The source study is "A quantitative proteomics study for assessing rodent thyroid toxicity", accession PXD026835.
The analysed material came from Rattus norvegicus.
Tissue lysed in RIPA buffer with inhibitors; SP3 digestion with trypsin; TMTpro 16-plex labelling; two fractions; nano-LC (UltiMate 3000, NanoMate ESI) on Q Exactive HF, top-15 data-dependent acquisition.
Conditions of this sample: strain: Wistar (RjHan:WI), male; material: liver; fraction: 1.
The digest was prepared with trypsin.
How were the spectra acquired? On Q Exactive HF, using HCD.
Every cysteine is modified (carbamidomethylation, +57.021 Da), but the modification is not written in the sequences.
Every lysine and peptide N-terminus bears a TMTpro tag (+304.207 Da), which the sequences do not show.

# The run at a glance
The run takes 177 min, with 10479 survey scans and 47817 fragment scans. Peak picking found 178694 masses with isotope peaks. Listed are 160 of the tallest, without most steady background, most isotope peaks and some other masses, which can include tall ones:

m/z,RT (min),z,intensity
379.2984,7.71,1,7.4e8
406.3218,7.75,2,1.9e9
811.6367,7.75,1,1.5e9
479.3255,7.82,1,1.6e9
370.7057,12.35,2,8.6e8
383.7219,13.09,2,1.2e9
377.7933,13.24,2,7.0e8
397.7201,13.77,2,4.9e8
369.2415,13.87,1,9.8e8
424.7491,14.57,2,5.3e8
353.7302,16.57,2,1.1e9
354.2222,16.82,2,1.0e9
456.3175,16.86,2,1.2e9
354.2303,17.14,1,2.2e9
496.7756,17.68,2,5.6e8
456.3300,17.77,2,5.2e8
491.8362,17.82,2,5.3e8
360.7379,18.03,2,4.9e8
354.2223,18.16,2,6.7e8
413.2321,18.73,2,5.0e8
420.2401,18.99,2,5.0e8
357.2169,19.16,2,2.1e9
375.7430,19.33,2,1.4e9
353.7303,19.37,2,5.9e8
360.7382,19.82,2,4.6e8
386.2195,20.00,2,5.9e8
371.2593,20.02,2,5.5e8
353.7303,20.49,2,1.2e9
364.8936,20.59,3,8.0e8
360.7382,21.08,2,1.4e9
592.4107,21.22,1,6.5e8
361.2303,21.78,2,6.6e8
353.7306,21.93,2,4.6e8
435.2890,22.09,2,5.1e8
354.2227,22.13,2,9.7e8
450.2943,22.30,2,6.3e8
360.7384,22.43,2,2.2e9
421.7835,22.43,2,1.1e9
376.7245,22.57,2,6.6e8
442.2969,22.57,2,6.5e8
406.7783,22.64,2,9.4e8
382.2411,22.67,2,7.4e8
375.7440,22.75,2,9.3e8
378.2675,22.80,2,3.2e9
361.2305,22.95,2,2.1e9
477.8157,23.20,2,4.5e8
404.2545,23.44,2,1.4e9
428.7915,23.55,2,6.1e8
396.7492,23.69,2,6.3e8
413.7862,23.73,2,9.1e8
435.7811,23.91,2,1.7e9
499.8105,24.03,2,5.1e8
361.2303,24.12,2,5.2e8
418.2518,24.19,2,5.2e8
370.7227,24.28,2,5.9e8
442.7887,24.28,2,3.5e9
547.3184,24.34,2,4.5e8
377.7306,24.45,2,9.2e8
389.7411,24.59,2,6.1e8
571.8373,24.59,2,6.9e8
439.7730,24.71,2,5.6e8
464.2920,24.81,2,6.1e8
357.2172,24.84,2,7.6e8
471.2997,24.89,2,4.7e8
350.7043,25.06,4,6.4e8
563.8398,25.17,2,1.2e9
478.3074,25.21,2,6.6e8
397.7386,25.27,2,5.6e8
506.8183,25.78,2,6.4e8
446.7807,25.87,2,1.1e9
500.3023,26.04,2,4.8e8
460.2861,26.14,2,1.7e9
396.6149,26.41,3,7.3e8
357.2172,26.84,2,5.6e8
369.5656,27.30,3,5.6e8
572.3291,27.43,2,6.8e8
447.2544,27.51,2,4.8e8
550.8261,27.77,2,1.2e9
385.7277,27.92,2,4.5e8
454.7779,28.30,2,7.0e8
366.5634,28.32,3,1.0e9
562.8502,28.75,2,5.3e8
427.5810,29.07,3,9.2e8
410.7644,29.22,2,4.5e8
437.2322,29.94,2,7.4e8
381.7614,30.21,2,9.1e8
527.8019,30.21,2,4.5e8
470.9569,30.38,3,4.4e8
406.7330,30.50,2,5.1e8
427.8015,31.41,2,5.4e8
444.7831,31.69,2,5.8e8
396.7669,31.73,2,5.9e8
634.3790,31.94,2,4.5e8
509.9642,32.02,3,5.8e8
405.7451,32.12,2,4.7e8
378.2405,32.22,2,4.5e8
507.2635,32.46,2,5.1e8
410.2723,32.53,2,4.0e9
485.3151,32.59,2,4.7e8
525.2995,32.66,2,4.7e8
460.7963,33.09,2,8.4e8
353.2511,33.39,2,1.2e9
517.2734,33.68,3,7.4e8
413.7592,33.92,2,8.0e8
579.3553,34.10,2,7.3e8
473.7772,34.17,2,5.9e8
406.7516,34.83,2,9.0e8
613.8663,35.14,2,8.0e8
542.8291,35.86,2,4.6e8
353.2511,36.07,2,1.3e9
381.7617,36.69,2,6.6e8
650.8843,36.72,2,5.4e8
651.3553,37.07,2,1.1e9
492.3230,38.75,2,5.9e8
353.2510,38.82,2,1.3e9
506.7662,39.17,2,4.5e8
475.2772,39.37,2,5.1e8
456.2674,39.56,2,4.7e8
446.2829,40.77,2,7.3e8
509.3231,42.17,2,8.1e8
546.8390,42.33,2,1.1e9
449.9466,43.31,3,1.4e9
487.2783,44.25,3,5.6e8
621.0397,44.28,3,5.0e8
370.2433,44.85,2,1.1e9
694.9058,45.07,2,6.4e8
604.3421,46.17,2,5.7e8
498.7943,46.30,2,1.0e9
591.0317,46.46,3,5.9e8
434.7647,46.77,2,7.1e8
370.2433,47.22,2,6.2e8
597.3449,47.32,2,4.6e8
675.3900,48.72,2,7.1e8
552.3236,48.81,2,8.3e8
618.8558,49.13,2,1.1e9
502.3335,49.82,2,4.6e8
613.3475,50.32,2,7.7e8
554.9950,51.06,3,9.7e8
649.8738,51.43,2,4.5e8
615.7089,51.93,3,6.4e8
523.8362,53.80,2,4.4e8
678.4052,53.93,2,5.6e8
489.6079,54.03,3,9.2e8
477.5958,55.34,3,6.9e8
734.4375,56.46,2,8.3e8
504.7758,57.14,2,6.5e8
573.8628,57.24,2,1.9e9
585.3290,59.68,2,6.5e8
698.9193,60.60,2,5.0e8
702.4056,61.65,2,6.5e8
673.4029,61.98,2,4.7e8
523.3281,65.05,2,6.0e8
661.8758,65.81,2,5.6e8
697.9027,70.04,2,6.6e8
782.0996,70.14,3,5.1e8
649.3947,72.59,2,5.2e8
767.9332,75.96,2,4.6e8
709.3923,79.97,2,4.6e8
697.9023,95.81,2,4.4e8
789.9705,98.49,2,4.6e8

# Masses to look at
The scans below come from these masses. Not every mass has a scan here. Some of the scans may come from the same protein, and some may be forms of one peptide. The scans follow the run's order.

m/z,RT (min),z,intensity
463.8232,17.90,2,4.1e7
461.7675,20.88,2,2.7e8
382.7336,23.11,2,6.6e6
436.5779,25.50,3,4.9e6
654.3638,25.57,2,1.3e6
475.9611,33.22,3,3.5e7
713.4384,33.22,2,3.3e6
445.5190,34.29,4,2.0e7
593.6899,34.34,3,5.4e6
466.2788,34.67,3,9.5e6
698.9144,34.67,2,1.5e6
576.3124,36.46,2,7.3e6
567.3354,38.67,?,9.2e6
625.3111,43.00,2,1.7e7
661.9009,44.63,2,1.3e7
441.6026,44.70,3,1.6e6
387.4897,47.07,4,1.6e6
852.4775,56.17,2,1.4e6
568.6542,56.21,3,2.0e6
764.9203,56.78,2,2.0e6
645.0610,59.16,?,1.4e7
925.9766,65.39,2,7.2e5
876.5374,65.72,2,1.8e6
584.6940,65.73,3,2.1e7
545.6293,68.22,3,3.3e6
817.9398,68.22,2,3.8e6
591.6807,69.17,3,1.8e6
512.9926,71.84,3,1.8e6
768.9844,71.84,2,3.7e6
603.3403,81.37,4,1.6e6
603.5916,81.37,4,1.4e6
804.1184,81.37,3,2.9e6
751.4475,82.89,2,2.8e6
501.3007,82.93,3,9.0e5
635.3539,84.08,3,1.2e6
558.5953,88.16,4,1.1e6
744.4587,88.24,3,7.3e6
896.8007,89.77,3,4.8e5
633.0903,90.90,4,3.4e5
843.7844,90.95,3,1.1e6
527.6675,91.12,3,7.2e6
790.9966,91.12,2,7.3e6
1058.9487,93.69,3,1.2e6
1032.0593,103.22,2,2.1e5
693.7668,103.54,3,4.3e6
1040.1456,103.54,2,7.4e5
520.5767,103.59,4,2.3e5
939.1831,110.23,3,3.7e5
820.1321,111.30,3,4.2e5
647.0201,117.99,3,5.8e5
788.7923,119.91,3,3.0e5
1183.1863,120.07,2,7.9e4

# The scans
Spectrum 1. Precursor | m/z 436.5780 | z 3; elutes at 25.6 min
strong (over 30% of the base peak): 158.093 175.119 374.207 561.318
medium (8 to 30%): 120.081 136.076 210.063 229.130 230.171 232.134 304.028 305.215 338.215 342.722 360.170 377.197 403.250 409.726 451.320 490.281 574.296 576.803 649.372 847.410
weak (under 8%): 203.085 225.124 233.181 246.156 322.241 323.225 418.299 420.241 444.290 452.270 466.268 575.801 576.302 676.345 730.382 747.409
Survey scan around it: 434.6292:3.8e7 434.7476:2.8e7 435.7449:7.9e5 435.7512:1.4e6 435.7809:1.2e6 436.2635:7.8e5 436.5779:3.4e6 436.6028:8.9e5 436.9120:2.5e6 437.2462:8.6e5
Candidates:
* RGNDAIMAR - almost certain
Protein: Cytoplasmic aconitate hydratase (Aco1, Q63270)
Marked peaks: {"y1-NH3": 158.093, "y1": 175.119, "int(MA)": 203.085, "y2-NH3": 229.130, "y2": 246.156, "whole tag": 305.215, "y3-NH3": 360.170, "b4²⁺": 374.207, "y3": 377.197, "b5²⁺": 409.726, "b6²⁺": 466.268, "y4": 490.281, "y5": 561.318, "y6": 676.345, "b4-NH3": 730.382, "b4": 747.409, "y8": 847.410}

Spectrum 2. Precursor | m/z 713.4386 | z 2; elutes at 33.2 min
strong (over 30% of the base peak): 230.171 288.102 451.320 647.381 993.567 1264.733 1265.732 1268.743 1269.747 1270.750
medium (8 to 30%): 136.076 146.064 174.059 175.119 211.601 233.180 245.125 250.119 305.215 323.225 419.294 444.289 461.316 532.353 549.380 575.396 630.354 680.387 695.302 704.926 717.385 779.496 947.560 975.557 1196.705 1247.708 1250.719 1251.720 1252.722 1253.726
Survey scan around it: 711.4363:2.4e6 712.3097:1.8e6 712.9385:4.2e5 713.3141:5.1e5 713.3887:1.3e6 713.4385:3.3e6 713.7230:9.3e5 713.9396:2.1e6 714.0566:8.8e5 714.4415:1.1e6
Candidates:
* RADSLQK - highly likely
Protein: Cytoplasmic aconitate hydratase (Aco1, Q63270)
Marked peaks: {"whole tag": 305.215, "y1": 451.320, "b1": 461.316, "b2": 532.353, "b3-NH3": 630.354, "b3": 647.381, "p-NH3²⁺": 704.926, "b4-NH3": 717.385, "y4": 779.496, "a6": 947.560, "b6": 975.557}

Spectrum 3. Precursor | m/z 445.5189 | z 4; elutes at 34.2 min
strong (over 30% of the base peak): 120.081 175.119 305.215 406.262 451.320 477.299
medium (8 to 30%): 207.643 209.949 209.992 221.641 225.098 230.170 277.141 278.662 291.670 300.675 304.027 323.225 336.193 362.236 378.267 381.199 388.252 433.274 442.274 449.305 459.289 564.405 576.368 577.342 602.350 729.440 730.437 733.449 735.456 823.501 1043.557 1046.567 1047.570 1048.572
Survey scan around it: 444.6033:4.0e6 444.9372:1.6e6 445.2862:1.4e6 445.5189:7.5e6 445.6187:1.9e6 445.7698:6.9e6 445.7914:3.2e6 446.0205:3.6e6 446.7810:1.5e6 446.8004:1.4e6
Candidates:
* TAVSHRPGAFK - almost certain
Protein: Myeloid-derived growth factor (Mydgf, A0A8I5ZTQ0)
Marked peaks: {"Imm-F": 120.081, "int(SH)": 225.098, "whole tag": 305.215, "a1": 378.267, "int(SHR)": 381.199, "b1": 406.262, "a2": 449.305, "y1": 451.320, "b2-H2O": 459.289, "b2": 477.299, "b3": 576.368, "y8²⁺": 602.350, "y5": 823.501}

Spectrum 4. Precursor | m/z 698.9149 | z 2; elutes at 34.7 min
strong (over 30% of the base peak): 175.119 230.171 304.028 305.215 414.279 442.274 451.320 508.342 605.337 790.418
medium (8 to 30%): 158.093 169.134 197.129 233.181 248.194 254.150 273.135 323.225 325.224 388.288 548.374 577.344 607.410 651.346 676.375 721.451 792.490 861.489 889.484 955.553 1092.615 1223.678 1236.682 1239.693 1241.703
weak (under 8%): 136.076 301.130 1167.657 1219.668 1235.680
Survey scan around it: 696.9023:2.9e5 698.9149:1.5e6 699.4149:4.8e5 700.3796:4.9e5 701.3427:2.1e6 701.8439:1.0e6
Candidates:
* HYANVGK - almost certain
Protein: Regulator of microtubule dynamics protein 2 (Rmdn2, Q498D5)
Marked peaks: {"Imm-Y": 136.076, "whole tag": 305.215, "a1": 414.279, "b1": 442.274, "y1": 451.320, "y2": 508.342, "a2": 577.344, "b2": 605.337, "y3": 607.410, "b3": 676.375, "y4": 721.451, "b4": 790.418, "y5": 792.490, "a5": 861.489, "b5": 889.484, "y6": 955.553}

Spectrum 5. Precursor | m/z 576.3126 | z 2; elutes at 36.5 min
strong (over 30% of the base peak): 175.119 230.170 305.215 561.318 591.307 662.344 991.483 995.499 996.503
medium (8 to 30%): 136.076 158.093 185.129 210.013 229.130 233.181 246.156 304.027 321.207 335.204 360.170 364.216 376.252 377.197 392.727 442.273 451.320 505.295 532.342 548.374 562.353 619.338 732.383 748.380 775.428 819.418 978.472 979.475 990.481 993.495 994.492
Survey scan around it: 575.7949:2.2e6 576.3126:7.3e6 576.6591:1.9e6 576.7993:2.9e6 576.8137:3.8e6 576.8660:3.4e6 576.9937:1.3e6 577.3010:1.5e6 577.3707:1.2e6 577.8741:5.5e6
Against scan 1, the neutral mass is about 156.10 Da lighter. The peaks in common include that scan's y1, y2, y3 and y5. Shifted by that mass: that scan's b4 to 591.307 (b3 here).
Candidates:
* GNDAIMAR - almost certain
Protein: Cytoplasmic aconitate hydratase (Aco1, Q63270)
Marked peaks: {"y1-NH3": 158.093, "y1": 175.119, "int(AI)": 185.129, "y2-NH3": 229.130, "y2": 246.156, "whole tag": 305.215, "y3-NH3": 360.170, "y3": 377.197, "y5": 561.318, "b3": 591.307, "b4": 662.344, "b5": 775.428}

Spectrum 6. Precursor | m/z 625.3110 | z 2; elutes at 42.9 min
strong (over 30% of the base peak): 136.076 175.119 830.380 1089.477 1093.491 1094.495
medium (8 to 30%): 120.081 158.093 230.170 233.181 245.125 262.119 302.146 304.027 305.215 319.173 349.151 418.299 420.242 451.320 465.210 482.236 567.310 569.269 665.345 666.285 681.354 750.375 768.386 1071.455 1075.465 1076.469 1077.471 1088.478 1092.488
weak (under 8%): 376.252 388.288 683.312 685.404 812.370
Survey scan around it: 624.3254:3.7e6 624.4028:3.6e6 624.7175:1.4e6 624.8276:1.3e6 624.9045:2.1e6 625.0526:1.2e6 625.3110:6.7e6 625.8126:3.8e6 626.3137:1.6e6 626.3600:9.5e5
Candidates:
* DFNSYGSR - almost certain
Protein: Cytoplasmic aconitate hydratase (Aco1, Q63270)
Marked peaks: {"Imm-F": 120.081, "Imm-Y": 136.076, "y1-NH3": 158.093, "y1": 175.119, "y2-NH3": 245.125, "int(FN)": 262.119, "y3-NH3": 302.146, "whole tag": 305.215, "y3": 319.173, "int(FNS)": 349.151, "b1": 420.242, "y4-NH3": 465.210, "y4": 482.236, "b2": 567.310, "y5": 569.269, "y6-NH3": 666.285, "b3": 681.354, "y6": 683.312, "b4-H2O": 750.375, "b4": 768.386, "y7-H2O": 812.370, "y7": 830.380}

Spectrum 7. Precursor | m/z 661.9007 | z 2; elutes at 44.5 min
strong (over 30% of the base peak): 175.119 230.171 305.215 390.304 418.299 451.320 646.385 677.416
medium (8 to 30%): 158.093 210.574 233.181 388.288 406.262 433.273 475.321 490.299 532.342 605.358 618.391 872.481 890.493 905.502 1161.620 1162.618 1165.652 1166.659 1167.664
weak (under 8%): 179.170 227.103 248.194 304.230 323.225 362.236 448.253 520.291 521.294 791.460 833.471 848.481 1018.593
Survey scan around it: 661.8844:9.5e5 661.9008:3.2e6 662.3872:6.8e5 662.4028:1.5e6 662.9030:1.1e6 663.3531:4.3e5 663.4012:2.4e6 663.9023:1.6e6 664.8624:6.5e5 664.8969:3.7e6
Candidates:
* LGGNPEK - almost certain
Protein: Cytoplasmic aconitate hydratase (Aco1, Q63270)
Marked peaks: {"int(PE)": 227.103, "whole tag": 305.215, "a1": 390.304, "b1": 418.299, "y1": 451.320, "b2": 475.321, "b3": 532.342, "a4": 618.391, "b4": 646.385, "y3": 677.416, "y4": 791.460, "y5": 848.481, "b6": 872.481, "y6": 905.502}
Another precursor seems to contribute: QATVETTLR, charge 2, m/z 661.89; its peaks: y1 175.119, y4 490.299, b3 605.358, b5 833.471, y8 890.493

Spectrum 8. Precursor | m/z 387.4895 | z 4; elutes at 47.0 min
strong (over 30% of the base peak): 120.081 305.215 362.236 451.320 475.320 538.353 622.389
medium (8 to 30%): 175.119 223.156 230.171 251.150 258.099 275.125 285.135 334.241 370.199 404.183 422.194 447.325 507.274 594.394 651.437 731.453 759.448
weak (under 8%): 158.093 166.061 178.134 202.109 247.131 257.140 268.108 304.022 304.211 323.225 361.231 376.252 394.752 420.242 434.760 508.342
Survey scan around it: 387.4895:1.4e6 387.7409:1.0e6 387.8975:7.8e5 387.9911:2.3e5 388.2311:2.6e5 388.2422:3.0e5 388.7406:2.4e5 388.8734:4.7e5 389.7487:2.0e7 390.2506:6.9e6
Candidates:
* GLFHHISK - almost certain
Protein: Malonyl-CoA decarboxylase, mitochondrial (Mlycd, Q920F5)
Marked peaks: {"Imm-F": 120.081, "int(HI-CO)": 223.156, "int(HH-CO)": 247.131, "int(HI)": 251.150, "int(FH-CO)": 257.140, "int(HH)": 275.125, "int(FH)": 285.135, "whole tag": 305.215, "a1": 334.241, "b1": 362.236, "y4²⁺": 394.752, "int(FHH)": 422.194, "a2": 447.325, "y1": 451.320, "b2": 475.320, "y2": 538.353, "a3": 594.394, "b3": 622.389, "y3": 651.437, "a4": 731.453, "b4": 759.448}

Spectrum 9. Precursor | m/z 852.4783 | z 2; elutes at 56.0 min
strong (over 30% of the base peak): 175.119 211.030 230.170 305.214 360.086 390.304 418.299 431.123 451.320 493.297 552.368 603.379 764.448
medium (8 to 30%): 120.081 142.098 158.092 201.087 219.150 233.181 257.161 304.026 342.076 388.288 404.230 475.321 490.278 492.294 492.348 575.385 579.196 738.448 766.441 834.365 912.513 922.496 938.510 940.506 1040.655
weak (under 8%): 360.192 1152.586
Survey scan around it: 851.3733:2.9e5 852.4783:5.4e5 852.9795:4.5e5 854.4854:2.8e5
Candidates:
* LGQYSSPDTK - almost certain
Protein: Complement C4 (C4, P08649)
Marked peaks: {"whole tag": 305.214, "a1": 390.304, "b1": 418.299, "y1": 451.320, "b2": 475.321, "y2": 552.368, "a3": 575.385, "b3": 603.379, "a4": 738.448, "y4": 764.448, "b4": 766.441, "a6": 912.513, "b6-H2O": 922.496, "y6": 938.510, "b6": 940.506, "b8": 1152.586}

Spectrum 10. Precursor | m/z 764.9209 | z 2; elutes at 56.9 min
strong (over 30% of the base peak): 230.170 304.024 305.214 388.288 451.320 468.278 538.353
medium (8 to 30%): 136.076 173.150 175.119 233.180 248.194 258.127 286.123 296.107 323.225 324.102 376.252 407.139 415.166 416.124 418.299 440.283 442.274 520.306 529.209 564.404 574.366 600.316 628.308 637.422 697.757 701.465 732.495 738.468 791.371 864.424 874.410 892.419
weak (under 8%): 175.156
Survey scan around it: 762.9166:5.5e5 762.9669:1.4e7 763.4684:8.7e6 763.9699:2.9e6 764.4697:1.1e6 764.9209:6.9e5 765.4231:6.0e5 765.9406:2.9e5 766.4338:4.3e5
Candidates:
* YCYTVSK - almost certain
Protein: Regulator of microtubule dynamics protein 2 (Rmdn2, Q498D5)
Marked peaks: {"Imm-Y": 136.076, "whole tag": 305.214, "a1": 440.283, "y1": 451.320, "b1": 468.278, "y2": 538.353, "a2": 600.316, "b2": 628.308, "y3": 637.422, "y4": 738.468, "b3": 791.371, "a4": 864.424, "b4-H2O": 874.410, "b4": 892.419}

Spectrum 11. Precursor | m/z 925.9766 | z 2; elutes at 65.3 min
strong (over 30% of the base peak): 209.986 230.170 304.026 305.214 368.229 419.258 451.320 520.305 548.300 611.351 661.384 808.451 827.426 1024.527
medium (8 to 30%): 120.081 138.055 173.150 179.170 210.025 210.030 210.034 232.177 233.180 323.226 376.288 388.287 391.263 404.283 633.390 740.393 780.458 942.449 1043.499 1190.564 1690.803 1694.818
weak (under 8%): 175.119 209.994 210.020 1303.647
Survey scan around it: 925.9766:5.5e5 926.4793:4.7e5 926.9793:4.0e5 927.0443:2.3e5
Candidates:
* NELFTDSECK - almost certain
Protein: Malonyl-CoA decarboxylase, mitochondrial (Mlycd, Q920F5)
Marked peaks: {"Imm-F": 120.081, "whole tag": 305.214, "a1": 391.263, "b1": 419.258, "y1": 451.320, "a2": 520.305, "b2": 548.300, "y2": 611.351, "a3": 633.390, "b3": 661.384, "y3": 740.393, "a4": 780.458, "b4": 808.451, "y4": 827.426, "y5": 942.449, "b6": 1024.527, "y6": 1043.499, "y7": 1190.564, "y8": 1303.647}

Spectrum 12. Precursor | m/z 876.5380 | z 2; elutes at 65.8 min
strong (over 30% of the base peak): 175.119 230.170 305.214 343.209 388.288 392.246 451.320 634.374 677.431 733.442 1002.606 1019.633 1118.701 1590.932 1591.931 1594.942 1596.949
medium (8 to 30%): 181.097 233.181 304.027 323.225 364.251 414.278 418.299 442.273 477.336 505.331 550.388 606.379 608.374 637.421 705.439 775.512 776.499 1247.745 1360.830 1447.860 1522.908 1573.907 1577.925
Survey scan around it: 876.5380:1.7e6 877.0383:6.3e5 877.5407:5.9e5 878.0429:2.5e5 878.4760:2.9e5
Candidates:
* SIEVPFKPAR - almost certain
Protein: Cytoplasmic aconitate hydratase (Aco1, Q63270)
Marked peaks: {"y1": 175.119, "whole tag": 305.214, "y3": 343.209, "a1": 364.251, "b1": 392.246, "a2": 477.336, "b2": 505.331, "a3": 606.379, "b3": 634.374, "int(PFK)": 677.431, "b7²⁺": 705.439, "b4": 733.442, "y4": 775.512, "int(VPFK)": 776.499, "y6-NH3": 1002.606, "y6": 1019.633, "y7": 1118.701, "y8": 1247.745, "y9": 1360.830}

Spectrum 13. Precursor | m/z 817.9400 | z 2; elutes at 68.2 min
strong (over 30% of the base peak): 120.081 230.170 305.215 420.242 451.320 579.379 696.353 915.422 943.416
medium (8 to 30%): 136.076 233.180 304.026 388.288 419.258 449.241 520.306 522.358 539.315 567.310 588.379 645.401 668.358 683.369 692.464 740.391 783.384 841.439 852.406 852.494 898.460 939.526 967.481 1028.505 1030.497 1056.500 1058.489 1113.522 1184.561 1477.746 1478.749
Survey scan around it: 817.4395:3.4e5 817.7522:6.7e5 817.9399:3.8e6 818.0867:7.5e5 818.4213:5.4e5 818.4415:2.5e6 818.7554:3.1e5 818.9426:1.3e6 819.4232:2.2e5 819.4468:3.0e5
Candidates:
* DFESCLGAK - almost certain
Protein: Cytoplasmic aconitate hydratase (Aco1, Q63270)
Marked peaks: {"Imm-F": 120.081, "whole tag": 305.215, "b1": 420.242, "y1": 451.320, "y2": 522.358, "a2": 539.315, "b2": 567.310, "y3": 579.379, "a3": 668.358, "y4": 692.464, "b3": 696.353, "b4": 783.384, "y5": 852.494, "a5": 915.422, "y6": 939.526, "b5": 943.416, "a6": 1028.505, "b6": 1056.500, "b7": 1113.522, "b8": 1184.561}
Another precursor seems to contribute: NTYGTGCFLLCNTGHK, charge 3, m/z 817.75; its peaks: b2 520.306, y2 588.379, y3 645.401, b3 683.369, b4 740.391, b5 841.439, b6 898.460, b7 1058.489

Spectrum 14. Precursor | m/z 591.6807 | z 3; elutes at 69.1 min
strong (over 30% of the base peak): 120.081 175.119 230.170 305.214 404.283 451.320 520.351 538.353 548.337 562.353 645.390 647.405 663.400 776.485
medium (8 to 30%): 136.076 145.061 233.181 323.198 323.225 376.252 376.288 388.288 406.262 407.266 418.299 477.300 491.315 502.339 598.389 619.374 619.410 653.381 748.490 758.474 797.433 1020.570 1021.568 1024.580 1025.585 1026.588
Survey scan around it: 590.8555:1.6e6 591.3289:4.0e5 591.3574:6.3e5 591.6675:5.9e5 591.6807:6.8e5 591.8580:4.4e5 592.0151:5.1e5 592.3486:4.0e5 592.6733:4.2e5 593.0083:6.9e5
Candidates:
* VSATLLSGSDSK - almost certain
Protein: Complement C4 (C4, P08649)
Marked peaks: {"int(SG)": 145.061, "whole tag": 305.214, "a1": 376.288, "b1": 404.283, "y1": 451.320, "b2": 491.315, "y2": 538.353, "b3": 562.353, "b4-H2O": 645.390, "y3": 653.381, "b4": 663.400, "a5": 748.490, "b5-H2O": 758.474, "b5": 776.485, "y5": 797.433}

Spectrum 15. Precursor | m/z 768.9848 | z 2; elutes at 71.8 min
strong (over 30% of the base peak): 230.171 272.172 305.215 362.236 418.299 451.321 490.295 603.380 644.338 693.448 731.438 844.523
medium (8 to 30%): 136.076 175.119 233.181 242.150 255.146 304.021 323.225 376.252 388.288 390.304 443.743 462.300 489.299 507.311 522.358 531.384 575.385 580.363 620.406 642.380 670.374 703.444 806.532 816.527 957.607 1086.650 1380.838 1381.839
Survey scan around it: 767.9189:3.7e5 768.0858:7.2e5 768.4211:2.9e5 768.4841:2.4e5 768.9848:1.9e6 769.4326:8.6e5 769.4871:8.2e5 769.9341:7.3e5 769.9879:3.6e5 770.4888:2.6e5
Candidates:
* GQLQILEK - almost certain
Protein: Regulator of microtubule dynamics protein 2 (Rmdn2, Q498D5)
Marked peaks: {"int(QL)": 242.150, "whole tag": 305.215, "b1": 362.236, "y1": 451.321, "a2": 462.300, "b2": 490.295, "a3": 575.385, "y2": 580.363, "b3": 603.380, "y3": 693.448, "a4": 703.444, "b4": 731.438, "y4": 806.532, "a5": 816.527, "b5": 844.523, "b6": 957.607, "b7": 1086.650}

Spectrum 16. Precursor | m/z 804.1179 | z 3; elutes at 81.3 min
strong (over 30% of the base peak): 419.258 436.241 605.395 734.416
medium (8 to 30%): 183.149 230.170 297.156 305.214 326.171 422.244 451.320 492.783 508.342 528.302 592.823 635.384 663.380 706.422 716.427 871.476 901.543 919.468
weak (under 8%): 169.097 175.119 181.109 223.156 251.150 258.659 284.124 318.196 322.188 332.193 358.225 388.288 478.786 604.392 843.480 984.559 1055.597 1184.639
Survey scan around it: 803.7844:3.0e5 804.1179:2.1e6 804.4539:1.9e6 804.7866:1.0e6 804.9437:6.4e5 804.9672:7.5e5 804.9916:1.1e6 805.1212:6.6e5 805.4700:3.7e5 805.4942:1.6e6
Candidates:
* NPFAHLAEPLDPAQPGK - almost certain
Protein: Cytoplasmic aconitate hydratase (Aco1, Q63270)
Marked peaks: {"int(PA)": 169.097, "int(HL-CO)": 223.156, "int(HL)": 251.150, "int(DPA)": 284.124, "int(PAQ)": 297.156, "whole tag": 305.214, "int(AHL)": 322.188, "int(PLD)": 326.171, "b1": 419.258, "b5²⁺": 436.241, "y1": 451.320, "b6²⁺": 492.783, "y2": 508.342, "b7²⁺": 528.302, "b8²⁺": 592.823, "y3": 605.395, "a3": 635.384, "b3": 663.380, "a4": 706.422, "y4-NH3": 716.427, "b4": 734.416, "a5": 843.480, "b5": 871.476, "y6": 901.543, "b6": 984.559, "b7": 1055.597, "b8": 1184.639}

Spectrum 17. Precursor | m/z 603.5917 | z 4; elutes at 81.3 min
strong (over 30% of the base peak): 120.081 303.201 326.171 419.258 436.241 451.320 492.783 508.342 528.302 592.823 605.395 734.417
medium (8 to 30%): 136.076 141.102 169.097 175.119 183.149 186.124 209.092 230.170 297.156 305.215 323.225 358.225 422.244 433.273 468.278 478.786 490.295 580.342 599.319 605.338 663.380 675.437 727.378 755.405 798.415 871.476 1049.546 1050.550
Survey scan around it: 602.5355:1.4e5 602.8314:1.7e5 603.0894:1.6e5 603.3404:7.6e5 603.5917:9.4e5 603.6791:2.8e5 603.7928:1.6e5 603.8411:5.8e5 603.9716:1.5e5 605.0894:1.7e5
Candidates:
* NPFAHLAEPLDPAQPGK as its M+1 isotope - almost certain
Protein: Cytoplasmic aconitate hydratase (Aco1, Q63270)
Marked peaks: {"Imm-F": 120.081, "int(PA-CO)": 141.102, "int(PA)": 169.097, "int(PAQ)": 297.156, "y3²⁺": 303.201, "whole tag": 305.215, "int(PLD)": 326.171, "b1": 419.258, "b5²⁺": 436.241, "y1": 451.320, "b6²⁺": 492.783, "y2": 508.342, "b7²⁺": 528.302, "b8²⁺": 592.823, "y3": 605.395, "b3": 663.380, "b4": 734.417, "b11²⁺": 755.405, "b5": 871.476}

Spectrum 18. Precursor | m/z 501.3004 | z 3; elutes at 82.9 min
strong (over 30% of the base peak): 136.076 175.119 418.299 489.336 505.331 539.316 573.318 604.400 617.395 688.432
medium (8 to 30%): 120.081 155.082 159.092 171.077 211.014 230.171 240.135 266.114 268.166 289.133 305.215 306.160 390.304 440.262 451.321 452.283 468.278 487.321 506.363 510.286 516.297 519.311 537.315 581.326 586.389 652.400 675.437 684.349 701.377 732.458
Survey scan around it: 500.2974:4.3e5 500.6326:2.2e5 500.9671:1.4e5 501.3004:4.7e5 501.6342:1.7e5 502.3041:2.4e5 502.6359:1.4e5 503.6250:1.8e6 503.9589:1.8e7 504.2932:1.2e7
Candidates:
* LAQALQGPLMR - almost certain
Protein: Malonyl-CoA decarboxylase, mitochondrial (Mlycd, Q920F5)
Marked peaks: {"int(GP)": 155.082, "y1": 175.119, "int(GPL)": 268.166, "y2-NH3": 289.133, "whole tag": 305.215, "y2": 306.160, "a1": 390.304, "b1": 418.299, "b2": 489.336, "y4": 516.297, "y5": 573.318, "b3": 617.395, "y6-NH3": 684.349, "b4": 688.432, "y6": 701.377}

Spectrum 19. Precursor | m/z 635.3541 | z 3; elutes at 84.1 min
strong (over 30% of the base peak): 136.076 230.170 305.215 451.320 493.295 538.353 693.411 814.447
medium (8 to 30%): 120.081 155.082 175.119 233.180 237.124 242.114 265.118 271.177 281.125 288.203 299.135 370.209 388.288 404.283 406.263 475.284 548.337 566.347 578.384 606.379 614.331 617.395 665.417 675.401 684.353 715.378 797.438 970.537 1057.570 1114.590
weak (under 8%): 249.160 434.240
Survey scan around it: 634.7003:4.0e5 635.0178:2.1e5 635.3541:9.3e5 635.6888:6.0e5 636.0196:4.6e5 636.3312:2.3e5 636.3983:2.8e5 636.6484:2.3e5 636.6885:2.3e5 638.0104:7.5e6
Candidates:
* TSLSPGSGVVTYYLR - almost certain
Protein: Cytoplasmic aconitate hydratase (Aco1, Q63270)
Marked peaks: {"Imm-Y": 136.076, "int(PG)": 155.082, "y1": 175.119, "int(TY-CO)": 237.124, "int(SPG)": 242.114, "int(TY)": 265.118, "y2-NH3": 271.177, "y2": 288.203, "int(PGSG)": 299.135, "whole tag": 305.215, "b1": 406.263, "y3-NH3": 434.240, "b2-H2O": 475.284, "b2": 493.295, "a3": 578.384, "b3": 606.379, "y4": 614.331, "a4": 665.417, "b4-H2O": 675.401, "b4": 693.411, "y5": 715.378, "y6": 814.447, "y8": 970.537, "y9": 1057.570, "y10": 1114.590}

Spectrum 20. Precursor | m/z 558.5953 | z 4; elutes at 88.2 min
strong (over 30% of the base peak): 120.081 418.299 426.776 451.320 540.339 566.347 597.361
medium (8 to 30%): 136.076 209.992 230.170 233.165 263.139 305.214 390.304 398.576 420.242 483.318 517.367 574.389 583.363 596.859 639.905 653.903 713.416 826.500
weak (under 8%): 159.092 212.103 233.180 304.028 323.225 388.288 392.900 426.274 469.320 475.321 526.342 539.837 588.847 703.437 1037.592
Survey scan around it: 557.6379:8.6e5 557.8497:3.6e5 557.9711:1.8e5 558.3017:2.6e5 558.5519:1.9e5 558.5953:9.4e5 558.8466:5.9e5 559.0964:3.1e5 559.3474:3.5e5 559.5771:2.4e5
Candidates:
* DKLNNLVLFDK - almost certain
Protein: Small ribosomal subunit protein eS25 (Rps25, P62853)
Marked peaks: {"Imm-F": 120.081, "whole tag": 305.214, "b1": 420.242, "b2²⁺": 426.776, "y1": 451.320, "b3²⁺": 483.318, "b4²⁺": 540.339, "y2": 566.347, "b5-NH3²⁺": 588.847, "b5²⁺": 597.361, "b6²⁺": 653.903, "b7²⁺": 703.437, "y3": 713.416, "y4": 826.500}

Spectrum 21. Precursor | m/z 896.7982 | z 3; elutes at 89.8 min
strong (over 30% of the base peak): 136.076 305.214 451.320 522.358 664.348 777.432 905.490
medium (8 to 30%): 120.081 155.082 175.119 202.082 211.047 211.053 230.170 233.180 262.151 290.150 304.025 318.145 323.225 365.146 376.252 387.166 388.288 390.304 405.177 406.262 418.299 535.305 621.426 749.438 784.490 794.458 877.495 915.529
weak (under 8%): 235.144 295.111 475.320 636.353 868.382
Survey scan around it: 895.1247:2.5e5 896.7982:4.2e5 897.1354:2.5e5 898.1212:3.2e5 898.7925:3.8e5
Candidates:
* TEELQPGYSVSN(deam)YMYVAK - more likely than not
* TEELQPGYSVSNYMYVAK as its M+1 isotope - less likely
A deamidated peptide is hard to tell from a heavier isotope of the unmodified one.
Protein: Regulator of microtubule dynamics protein 2 (Rmdn2, Q498D5)
Marked peaks, assuming the first: {"Imm-Y": 136.076, "int(PG)": 155.082, "int(YM)": 295.111, "whole tag": 305.214, "int(PGY)": 318.145, "int(PGYS)": 405.177, "b1": 406.262, "y1": 451.320, "y2": 522.358, "b2": 535.305, "y3": 621.426, "a3": 636.353, "b3": 664.348, "a4": 749.438, "b4": 777.432, "y4": 784.490, "a5": 877.495, "b5": 905.490, "y5": 915.529}

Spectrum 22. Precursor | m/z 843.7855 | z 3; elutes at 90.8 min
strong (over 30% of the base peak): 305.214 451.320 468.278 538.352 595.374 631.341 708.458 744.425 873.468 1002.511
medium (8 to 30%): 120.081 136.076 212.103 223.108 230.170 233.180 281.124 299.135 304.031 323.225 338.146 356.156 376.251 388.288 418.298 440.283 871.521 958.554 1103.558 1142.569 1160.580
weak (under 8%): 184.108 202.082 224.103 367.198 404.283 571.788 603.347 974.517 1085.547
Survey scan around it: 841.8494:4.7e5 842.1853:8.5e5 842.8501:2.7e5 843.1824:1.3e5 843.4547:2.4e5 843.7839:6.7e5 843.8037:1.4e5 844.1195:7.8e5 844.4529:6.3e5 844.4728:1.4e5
Candidates:
* YYLEETGPNSISYLGSK - almost certain
Protein: Malonyl-CoA decarboxylase, mitochondrial (Mlycd, Q920F5)
Marked peaks: {"Imm-Y": 136.076, "int(PN-CO)": 184.108, "int(NS)": 202.082, "int(PN)": 212.103, "int(PNS-H2O)": 281.124, "int(PNS)": 299.135, "whole tag": 305.214, "int(GPNS)": 356.156, "a1": 440.283, "y1": 451.320, "b1": 468.278, "y2": 538.352, "y3": 595.374, "a2": 603.347, "b2": 631.341, "y4": 708.458, "b3": 744.425, "y5": 871.521, "b4": 873.468, "y6": 958.554, "a5": 974.517, "b5": 1002.511, "b6-H2O": 1085.547, "b6": 1103.558, "b7-H2O": 1142.569, "b7": 1160.580}

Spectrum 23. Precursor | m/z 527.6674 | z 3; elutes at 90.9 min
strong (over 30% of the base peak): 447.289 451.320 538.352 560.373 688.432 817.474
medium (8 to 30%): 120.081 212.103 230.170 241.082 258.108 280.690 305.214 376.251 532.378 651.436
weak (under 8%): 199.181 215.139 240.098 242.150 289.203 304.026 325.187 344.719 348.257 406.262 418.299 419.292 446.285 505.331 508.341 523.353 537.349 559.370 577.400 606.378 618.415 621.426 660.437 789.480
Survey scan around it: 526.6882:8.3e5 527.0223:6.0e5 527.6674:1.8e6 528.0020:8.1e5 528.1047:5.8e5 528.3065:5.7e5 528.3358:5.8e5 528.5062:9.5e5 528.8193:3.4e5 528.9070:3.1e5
Candidates:
* AALQELLSK - almost certain
Protein: Small ribosomal subunit protein eS25 (Rps25, P62853)
Marked peaks: {"int(QE-H2O)": 240.098, "int(LQ)": 242.150, "int(QE)": 258.108, "whole tag": 305.214, "a1": 348.257, "b1": 376.251, "a2": 419.292, "b2": 447.289, "y1": 451.320, "a3": 532.378, "y2": 538.352, "b3": 560.373, "y3": 651.436, "a4": 660.437, "b4": 688.432, "a5": 789.480, "b5": 817.474}

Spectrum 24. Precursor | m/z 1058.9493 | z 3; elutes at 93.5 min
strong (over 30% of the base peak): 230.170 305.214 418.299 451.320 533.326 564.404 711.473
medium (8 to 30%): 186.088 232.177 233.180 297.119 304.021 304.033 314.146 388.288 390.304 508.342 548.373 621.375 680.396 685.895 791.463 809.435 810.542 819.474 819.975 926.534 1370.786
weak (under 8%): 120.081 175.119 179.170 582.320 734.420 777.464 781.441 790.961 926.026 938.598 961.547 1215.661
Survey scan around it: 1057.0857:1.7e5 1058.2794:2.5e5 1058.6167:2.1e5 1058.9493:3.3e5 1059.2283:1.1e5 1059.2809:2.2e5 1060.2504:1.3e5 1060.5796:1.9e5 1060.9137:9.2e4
Candidates:
* IDFEKEPLGVNAQGQQVFLK as its M+2 isotope - almost certain
Protein: Cytoplasmic aconitate hydratase (Aco1, Q63270)
Marked peaks: {"Imm-F": 120.081, "int(NA)": 186.088, "whole tag": 305.214, "int(NAQ)": 314.146, "a1": 390.304, "b1": 418.299, "y1": 451.320, "b2": 533.326, "y2": 564.404, "b5²⁺": 621.375, "b3": 680.396, "b6²⁺": 685.895, "y3": 711.473, "b7²⁺": 734.420, "a4": 781.441, "b8²⁺": 790.961, "b8²⁺+i": 791.463, "b4": 809.435, "y4": 810.542, "b9²⁺": 819.474, "b9²⁺+i": 819.975, "b11²⁺": 926.026, "b11²⁺+i": 926.534, "y5": 938.598, "b12²⁺": 961.547, "b6": 1370.786}

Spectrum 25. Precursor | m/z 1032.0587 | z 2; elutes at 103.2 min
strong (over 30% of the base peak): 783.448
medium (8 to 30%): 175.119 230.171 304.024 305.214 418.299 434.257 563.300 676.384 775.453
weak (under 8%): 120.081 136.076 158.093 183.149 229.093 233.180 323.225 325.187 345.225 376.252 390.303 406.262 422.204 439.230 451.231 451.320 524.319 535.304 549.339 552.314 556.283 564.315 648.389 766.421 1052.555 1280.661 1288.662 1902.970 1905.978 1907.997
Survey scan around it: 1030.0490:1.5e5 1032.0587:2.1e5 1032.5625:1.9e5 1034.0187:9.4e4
Candidates:
* EEIVYNLDPLNNLGR - almost certain
Protein: Complement C4 (C4, P08649)
Marked peaks: {"Imm-Y": 136.076, "y1-NH3": 158.093, "y1": 175.119, "int(NN)": 229.093, "whole tag": 305.214, "int(PLN)": 325.187, "y3": 345.225, "a1": 406.262, "b1": 434.257, "int(PLNN)": 439.230, "a2": 535.304, "int(PLNNL)": 552.314, "y5-NH3": 556.283, "b2": 563.300, "a3": 648.389, "b3": 676.384, "y7-NH3": 766.421, "b4": 775.453, "y7": 783.448, "b6": 1052.555, "b8": 1280.661, "y11": 1288.662}

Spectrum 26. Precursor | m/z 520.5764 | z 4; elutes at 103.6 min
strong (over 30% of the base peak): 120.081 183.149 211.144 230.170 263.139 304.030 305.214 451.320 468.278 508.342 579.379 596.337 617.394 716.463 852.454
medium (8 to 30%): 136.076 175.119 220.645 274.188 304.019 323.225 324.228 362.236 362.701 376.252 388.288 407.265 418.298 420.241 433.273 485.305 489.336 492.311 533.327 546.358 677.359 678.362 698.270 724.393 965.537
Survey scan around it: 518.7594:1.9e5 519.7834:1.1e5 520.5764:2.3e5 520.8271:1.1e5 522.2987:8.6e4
Candidates:
* YQQAGLPLIVLAGK - almost certain
Protein: Cytoplasmic aconitate hydratase (Aco1, Q63270)
Marked peaks: {"Imm-Y": 136.076, "whole tag": 305.214, "int(LPL)": 324.228, "y1": 451.320, "b1": 468.278, "y2": 508.342, "y3": 579.379, "b2": 596.337, "b3": 724.393, "b5": 852.454, "b6": 965.537}

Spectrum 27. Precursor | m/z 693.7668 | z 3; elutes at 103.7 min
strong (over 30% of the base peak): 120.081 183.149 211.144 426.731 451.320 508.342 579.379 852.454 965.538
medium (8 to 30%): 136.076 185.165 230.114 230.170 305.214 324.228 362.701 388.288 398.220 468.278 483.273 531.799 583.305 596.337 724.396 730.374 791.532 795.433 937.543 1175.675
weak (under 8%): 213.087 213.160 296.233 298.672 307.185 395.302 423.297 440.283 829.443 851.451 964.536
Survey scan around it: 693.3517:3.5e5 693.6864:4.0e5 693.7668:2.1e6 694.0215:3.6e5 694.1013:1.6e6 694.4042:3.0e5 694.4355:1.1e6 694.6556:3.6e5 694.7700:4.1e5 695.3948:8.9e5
The same neutral mass as scan 26, at another charge and at about the same time. The peaks in common include that scan's b1, b2, b3, b5, b6, y1, y2 and y3.
Candidates:
* YQQAGLPLIVLAGK - almost certain
Protein: Cytoplasmic aconitate hydratase (Aco1, Q63270)
Marked peaks: {"Imm-Y": 136.076, "int(LP-CO)": 183.149, "int(IV-CO)": 185.165, "int(LP)": 211.144, "int(IV)": 213.160, "whole tag": 305.214, "int(LPL)": 324.228, "int(PLIV)": 423.297, "a1": 440.283, "y1": 451.320, "b1": 468.278, "y2": 508.342, "y3": 579.379, "b2": 596.337, "b3": 724.396, "y5": 791.532, "b4": 795.433, "b5": 852.454, "a6": 937.543, "b6": 965.538, "b8": 1175.675}

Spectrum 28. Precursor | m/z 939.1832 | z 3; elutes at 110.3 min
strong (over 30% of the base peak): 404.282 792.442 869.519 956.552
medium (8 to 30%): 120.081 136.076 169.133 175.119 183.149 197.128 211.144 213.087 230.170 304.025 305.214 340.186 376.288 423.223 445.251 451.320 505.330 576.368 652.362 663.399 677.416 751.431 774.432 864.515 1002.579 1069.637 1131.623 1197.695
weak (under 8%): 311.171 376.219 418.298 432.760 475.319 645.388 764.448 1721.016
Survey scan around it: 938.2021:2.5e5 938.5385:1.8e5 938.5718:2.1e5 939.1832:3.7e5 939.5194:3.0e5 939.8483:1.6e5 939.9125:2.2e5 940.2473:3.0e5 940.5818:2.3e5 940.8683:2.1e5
Candidates:
* VTASEPLETLGSEGALSPGGVASLLR - highly likely
Protein: Complement C4 (C4, P08649)
Marked peaks: {"y1": 175.119, "int(PL-CO)": 183.149, "int(PL)": 211.144, "whole tag": 305.214, "int(PGGV)": 311.171, "int(EPL)": 340.186, "a1": 376.288, "b1": 404.282, "b2": 505.330, "b3": 576.368, "b4-H2O": 645.388, "b4": 663.399, "a5": 764.448, "b5-H2O": 774.432, "b5": 792.442, "y9": 869.519, "y10": 956.552, "b7": 1002.579, "y11": 1069.637, "b8": 1131.623, "y13": 1197.695}

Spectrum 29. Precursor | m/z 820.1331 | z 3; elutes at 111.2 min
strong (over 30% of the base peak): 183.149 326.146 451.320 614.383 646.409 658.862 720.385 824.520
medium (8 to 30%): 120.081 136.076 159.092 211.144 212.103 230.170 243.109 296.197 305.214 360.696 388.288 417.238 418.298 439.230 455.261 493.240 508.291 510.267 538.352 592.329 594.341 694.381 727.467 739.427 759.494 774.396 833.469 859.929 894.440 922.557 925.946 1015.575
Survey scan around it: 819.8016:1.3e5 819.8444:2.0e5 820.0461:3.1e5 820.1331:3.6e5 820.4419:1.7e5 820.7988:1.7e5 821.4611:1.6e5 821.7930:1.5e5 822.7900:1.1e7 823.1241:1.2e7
Candidates:
* ASEQILSLVAQFQSNSK - highly likely
Protein: Malonyl-CoA decarboxylase, mitochondrial (Mlycd, Q920F5)
Marked peaks: {"Imm-F": 120.081, "whole tag": 305.214, "y1": 451.320, "y2": 538.352, "b3": 592.329, "b4": 720.385, "y4": 739.427, "b5": 833.469, "b7-H2O": 1015.575}

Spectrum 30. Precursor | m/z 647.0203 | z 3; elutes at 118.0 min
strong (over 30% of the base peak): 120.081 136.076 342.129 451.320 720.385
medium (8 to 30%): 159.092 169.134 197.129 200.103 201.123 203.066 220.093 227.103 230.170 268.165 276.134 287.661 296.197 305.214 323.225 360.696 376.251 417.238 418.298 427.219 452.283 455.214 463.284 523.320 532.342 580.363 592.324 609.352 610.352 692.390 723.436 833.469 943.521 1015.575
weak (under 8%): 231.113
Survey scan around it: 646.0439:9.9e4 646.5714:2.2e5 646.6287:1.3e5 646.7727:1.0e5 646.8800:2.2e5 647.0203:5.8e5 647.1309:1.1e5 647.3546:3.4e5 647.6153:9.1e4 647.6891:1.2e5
Compared with scan 29, the neutral mass is about 519.34 Da lighter. Shared peaks include scan 29's b3, b4 and b5. Moved by the same mass: scan 29's y4 to 220.093 (y2 here).
Candidates:
* ASEQILSLVAQFQSN - highly likely
Protein: Malonyl-CoA decarboxylase, mitochondrial (Mlycd, Q920F5)
Marked peaks: {"Imm-F": 120.081, "y2-NH3": 203.066, "y2": 220.093, "whole tag": 305.214, "b1": 376.251, "b2": 463.284, "b3": 592.324, "a4": 692.390, "b4": 720.385, "b5": 833.469, "b7-H2O": 1015.575}

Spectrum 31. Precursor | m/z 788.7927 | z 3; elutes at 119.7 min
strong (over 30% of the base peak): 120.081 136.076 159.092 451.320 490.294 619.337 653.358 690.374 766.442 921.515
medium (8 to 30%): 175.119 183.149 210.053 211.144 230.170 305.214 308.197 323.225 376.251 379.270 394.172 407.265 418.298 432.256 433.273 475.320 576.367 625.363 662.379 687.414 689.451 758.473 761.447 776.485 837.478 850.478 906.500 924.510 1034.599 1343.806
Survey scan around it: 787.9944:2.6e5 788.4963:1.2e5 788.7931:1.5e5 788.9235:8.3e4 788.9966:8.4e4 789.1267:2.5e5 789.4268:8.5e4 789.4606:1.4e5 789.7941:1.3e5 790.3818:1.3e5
Candidates:
* ANYLASPPLVIAYAIAGTVR - almost certain
Protein: Cytoplasmic aconitate hydratase (Aco1, Q63270)
Marked peaks: {"Imm-Y": 136.076, "y1": 175.119, "int(PL-CO)": 183.149, "int(PL)": 211.144, "whole tag": 305.214, "int(PPL)": 308.197, "b1": 376.251, "int(PPLV)": 407.265, "y4": 432.256, "b2": 490.294, "a3": 625.363, "b3": 653.358, "y7": 687.414, "b4": 766.442, "b5": 837.478, "y8": 850.478, "b6-H2O": 906.500, "y9": 921.515, "b6": 924.510, "y10": 1034.599, "y13": 1343.806}

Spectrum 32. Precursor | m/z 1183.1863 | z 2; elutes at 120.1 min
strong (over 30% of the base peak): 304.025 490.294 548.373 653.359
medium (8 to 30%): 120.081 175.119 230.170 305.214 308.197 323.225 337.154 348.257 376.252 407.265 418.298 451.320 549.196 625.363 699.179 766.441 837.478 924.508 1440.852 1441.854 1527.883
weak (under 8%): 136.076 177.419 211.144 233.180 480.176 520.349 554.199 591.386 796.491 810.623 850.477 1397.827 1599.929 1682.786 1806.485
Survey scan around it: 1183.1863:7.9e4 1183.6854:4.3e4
Candidates:
* ANYLASPPLVIAYAIAGTVR as its M+1 isotope - highly likely
Protein: Cytoplasmic aconitate hydratase (Aco1, Q63270)
Marked peaks: {"Imm-Y": 136.076, "y1": 175.119, "whole tag": 305.214, "int(PPL)": 308.197, "a1": 348.257, "b1": 376.252, "int(PPLV)": 407.265, "b2": 490.294, "int(PPLVI)": 520.349, "int(PPLVIA)": 591.386, "a3": 625.363, "b3": 653.359, "b4": 766.441, "b5": 837.478, "y8": 850.477, "b6": 924.508, "y14": 1440.852, "y14+i": 1441.854, "y15": 1527.883}

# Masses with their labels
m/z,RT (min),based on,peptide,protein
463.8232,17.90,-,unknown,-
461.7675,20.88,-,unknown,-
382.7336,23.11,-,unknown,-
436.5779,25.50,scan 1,RGNDAIMAR,Aco1
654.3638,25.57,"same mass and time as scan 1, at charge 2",RGNDAIMAR,Aco1
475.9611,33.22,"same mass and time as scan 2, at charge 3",RADSLQK,Aco1
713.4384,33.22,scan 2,RADSLQK,Aco1
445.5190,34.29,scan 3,TAVSHRPGAFK,Mydgf
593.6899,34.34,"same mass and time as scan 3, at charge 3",TAVSHRPGAFK,Mydgf
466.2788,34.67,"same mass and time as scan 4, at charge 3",HYANVGK,Rmdn2
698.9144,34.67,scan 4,HYANVGK,Rmdn2
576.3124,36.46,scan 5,GNDAIMAR,Aco1
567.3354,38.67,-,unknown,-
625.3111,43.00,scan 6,DFNSYGSR,Aco1
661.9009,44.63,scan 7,LGGNPEK,Aco1
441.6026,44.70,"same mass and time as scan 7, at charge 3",LGGNPEK,Aco1
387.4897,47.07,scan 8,GLFHHISK,Mlycd
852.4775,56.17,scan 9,LGQYSSPDTK,C4
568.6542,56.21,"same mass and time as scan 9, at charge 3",LGQYSSPDTK,C4
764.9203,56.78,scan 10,YCYTVSK,Rmdn2
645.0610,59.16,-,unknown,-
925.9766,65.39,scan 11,NELFTDSECK,Mlycd
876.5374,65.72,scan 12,SIEVPFKPAR,Aco1
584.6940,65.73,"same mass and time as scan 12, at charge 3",SIEVPFKPAR,Aco1
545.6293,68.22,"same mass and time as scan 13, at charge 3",DFESCLGAK,Aco1
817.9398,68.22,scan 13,DFESCLGAK,Aco1
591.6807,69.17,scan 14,VSATLLSGSDSK,C4
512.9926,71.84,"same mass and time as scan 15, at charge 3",GQLQILEK,Rmdn2
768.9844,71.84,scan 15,GQLQILEK,Rmdn2
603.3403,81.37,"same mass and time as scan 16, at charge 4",NPFAHLAEPLDPAQPGK,Aco1
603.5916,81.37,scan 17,NPFAHLAEPLDPAQPGK as its M+1 isotope,Aco1
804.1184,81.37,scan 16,NPFAHLAEPLDPAQPGK,Aco1
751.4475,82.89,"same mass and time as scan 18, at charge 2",LAQALQGPLMR,Mlycd
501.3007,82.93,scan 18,LAQALQGPLMR,Mlycd
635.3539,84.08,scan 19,TSLSPGSGVVTYYLR,Aco1
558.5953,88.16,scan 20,DKLNNLVLFDK,Rps25
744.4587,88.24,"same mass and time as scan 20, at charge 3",DKLNNLVLFDK,Rps25
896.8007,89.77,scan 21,TEELQPGYSVSN(deam)YMYVAK (uncertain),Rmdn2
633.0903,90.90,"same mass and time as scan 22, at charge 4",YYLEETGPNSISYLGSK,Mlycd
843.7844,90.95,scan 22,YYLEETGPNSISYLGSK,Mlycd
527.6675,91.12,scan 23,AALQELLSK,Rps25
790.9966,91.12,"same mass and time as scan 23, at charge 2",AALQELLSK,Rps25
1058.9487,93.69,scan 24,IDFEKEPLGVNAQGQQVFLK as its M+2 isotope,Aco1
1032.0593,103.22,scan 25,EEIVYNLDPLNNLGR,C4
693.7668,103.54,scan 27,YQQAGLPLIVLAGK,Aco1
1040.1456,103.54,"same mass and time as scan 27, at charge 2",YQQAGLPLIVLAGK,Aco1
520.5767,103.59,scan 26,YQQAGLPLIVLAGK,Aco1
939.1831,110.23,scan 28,VTASEPLETLGSEGALSPGGVASLLR,C4
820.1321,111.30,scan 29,ASEQILSLVAQFQSNSK,Mlycd
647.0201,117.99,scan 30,ASEQILSLVAQFQSN,Mlycd
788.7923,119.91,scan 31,ANYLASPPLVIAYAIAGTVR,Aco1
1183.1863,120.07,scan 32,ANYLASPPLVIAYAIAGTVR as its M+1 isotope,Aco1

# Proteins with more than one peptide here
- Scans 1, 2, 5, 6, 7, 12, 13, 16, 17, 19, 24, 26, 27, 31 and 32: 12 peptides of Cytoplasmic aconitate hydratase (Aco1, Q63270). These scans cover residues 3-19, 73-82, 107-113, 135-141, 388-396, 469-483, 548-587, 705-721 and 759-772 of its 889 residues.
- Scans 4, 10, 15 and 21: 4 peptides of Regulator of microtubule dynamics protein 2 (Rmdn2, Q498D5). These scans cover residues 71-78, 241-247, 314-320 and 351-368 of its 412 residues.
- Scans 8, 11, 18, 22, 29 and 30: 6 peptides of Malonyl-CoA decarboxylase, mitochondrial (Mlycd, Q920F5). These scans cover residues 138-145, 351-360, 389-399, 455-471 and 475-491 of its 492 residues.
- Scans 9, 14, 25 and 28: 4 peptides of Complement C4 (C4, P08649). These scans cover residues 403-414, 689-698, 937-951 and 975-1000 of its 1737 residues.
- Scans 20 and 23: 2 peptides of Small ribosomal subunit protein eS25 (Rps25, P62853). These scans cover residues 42-52 and 86-94 of its 125 residues.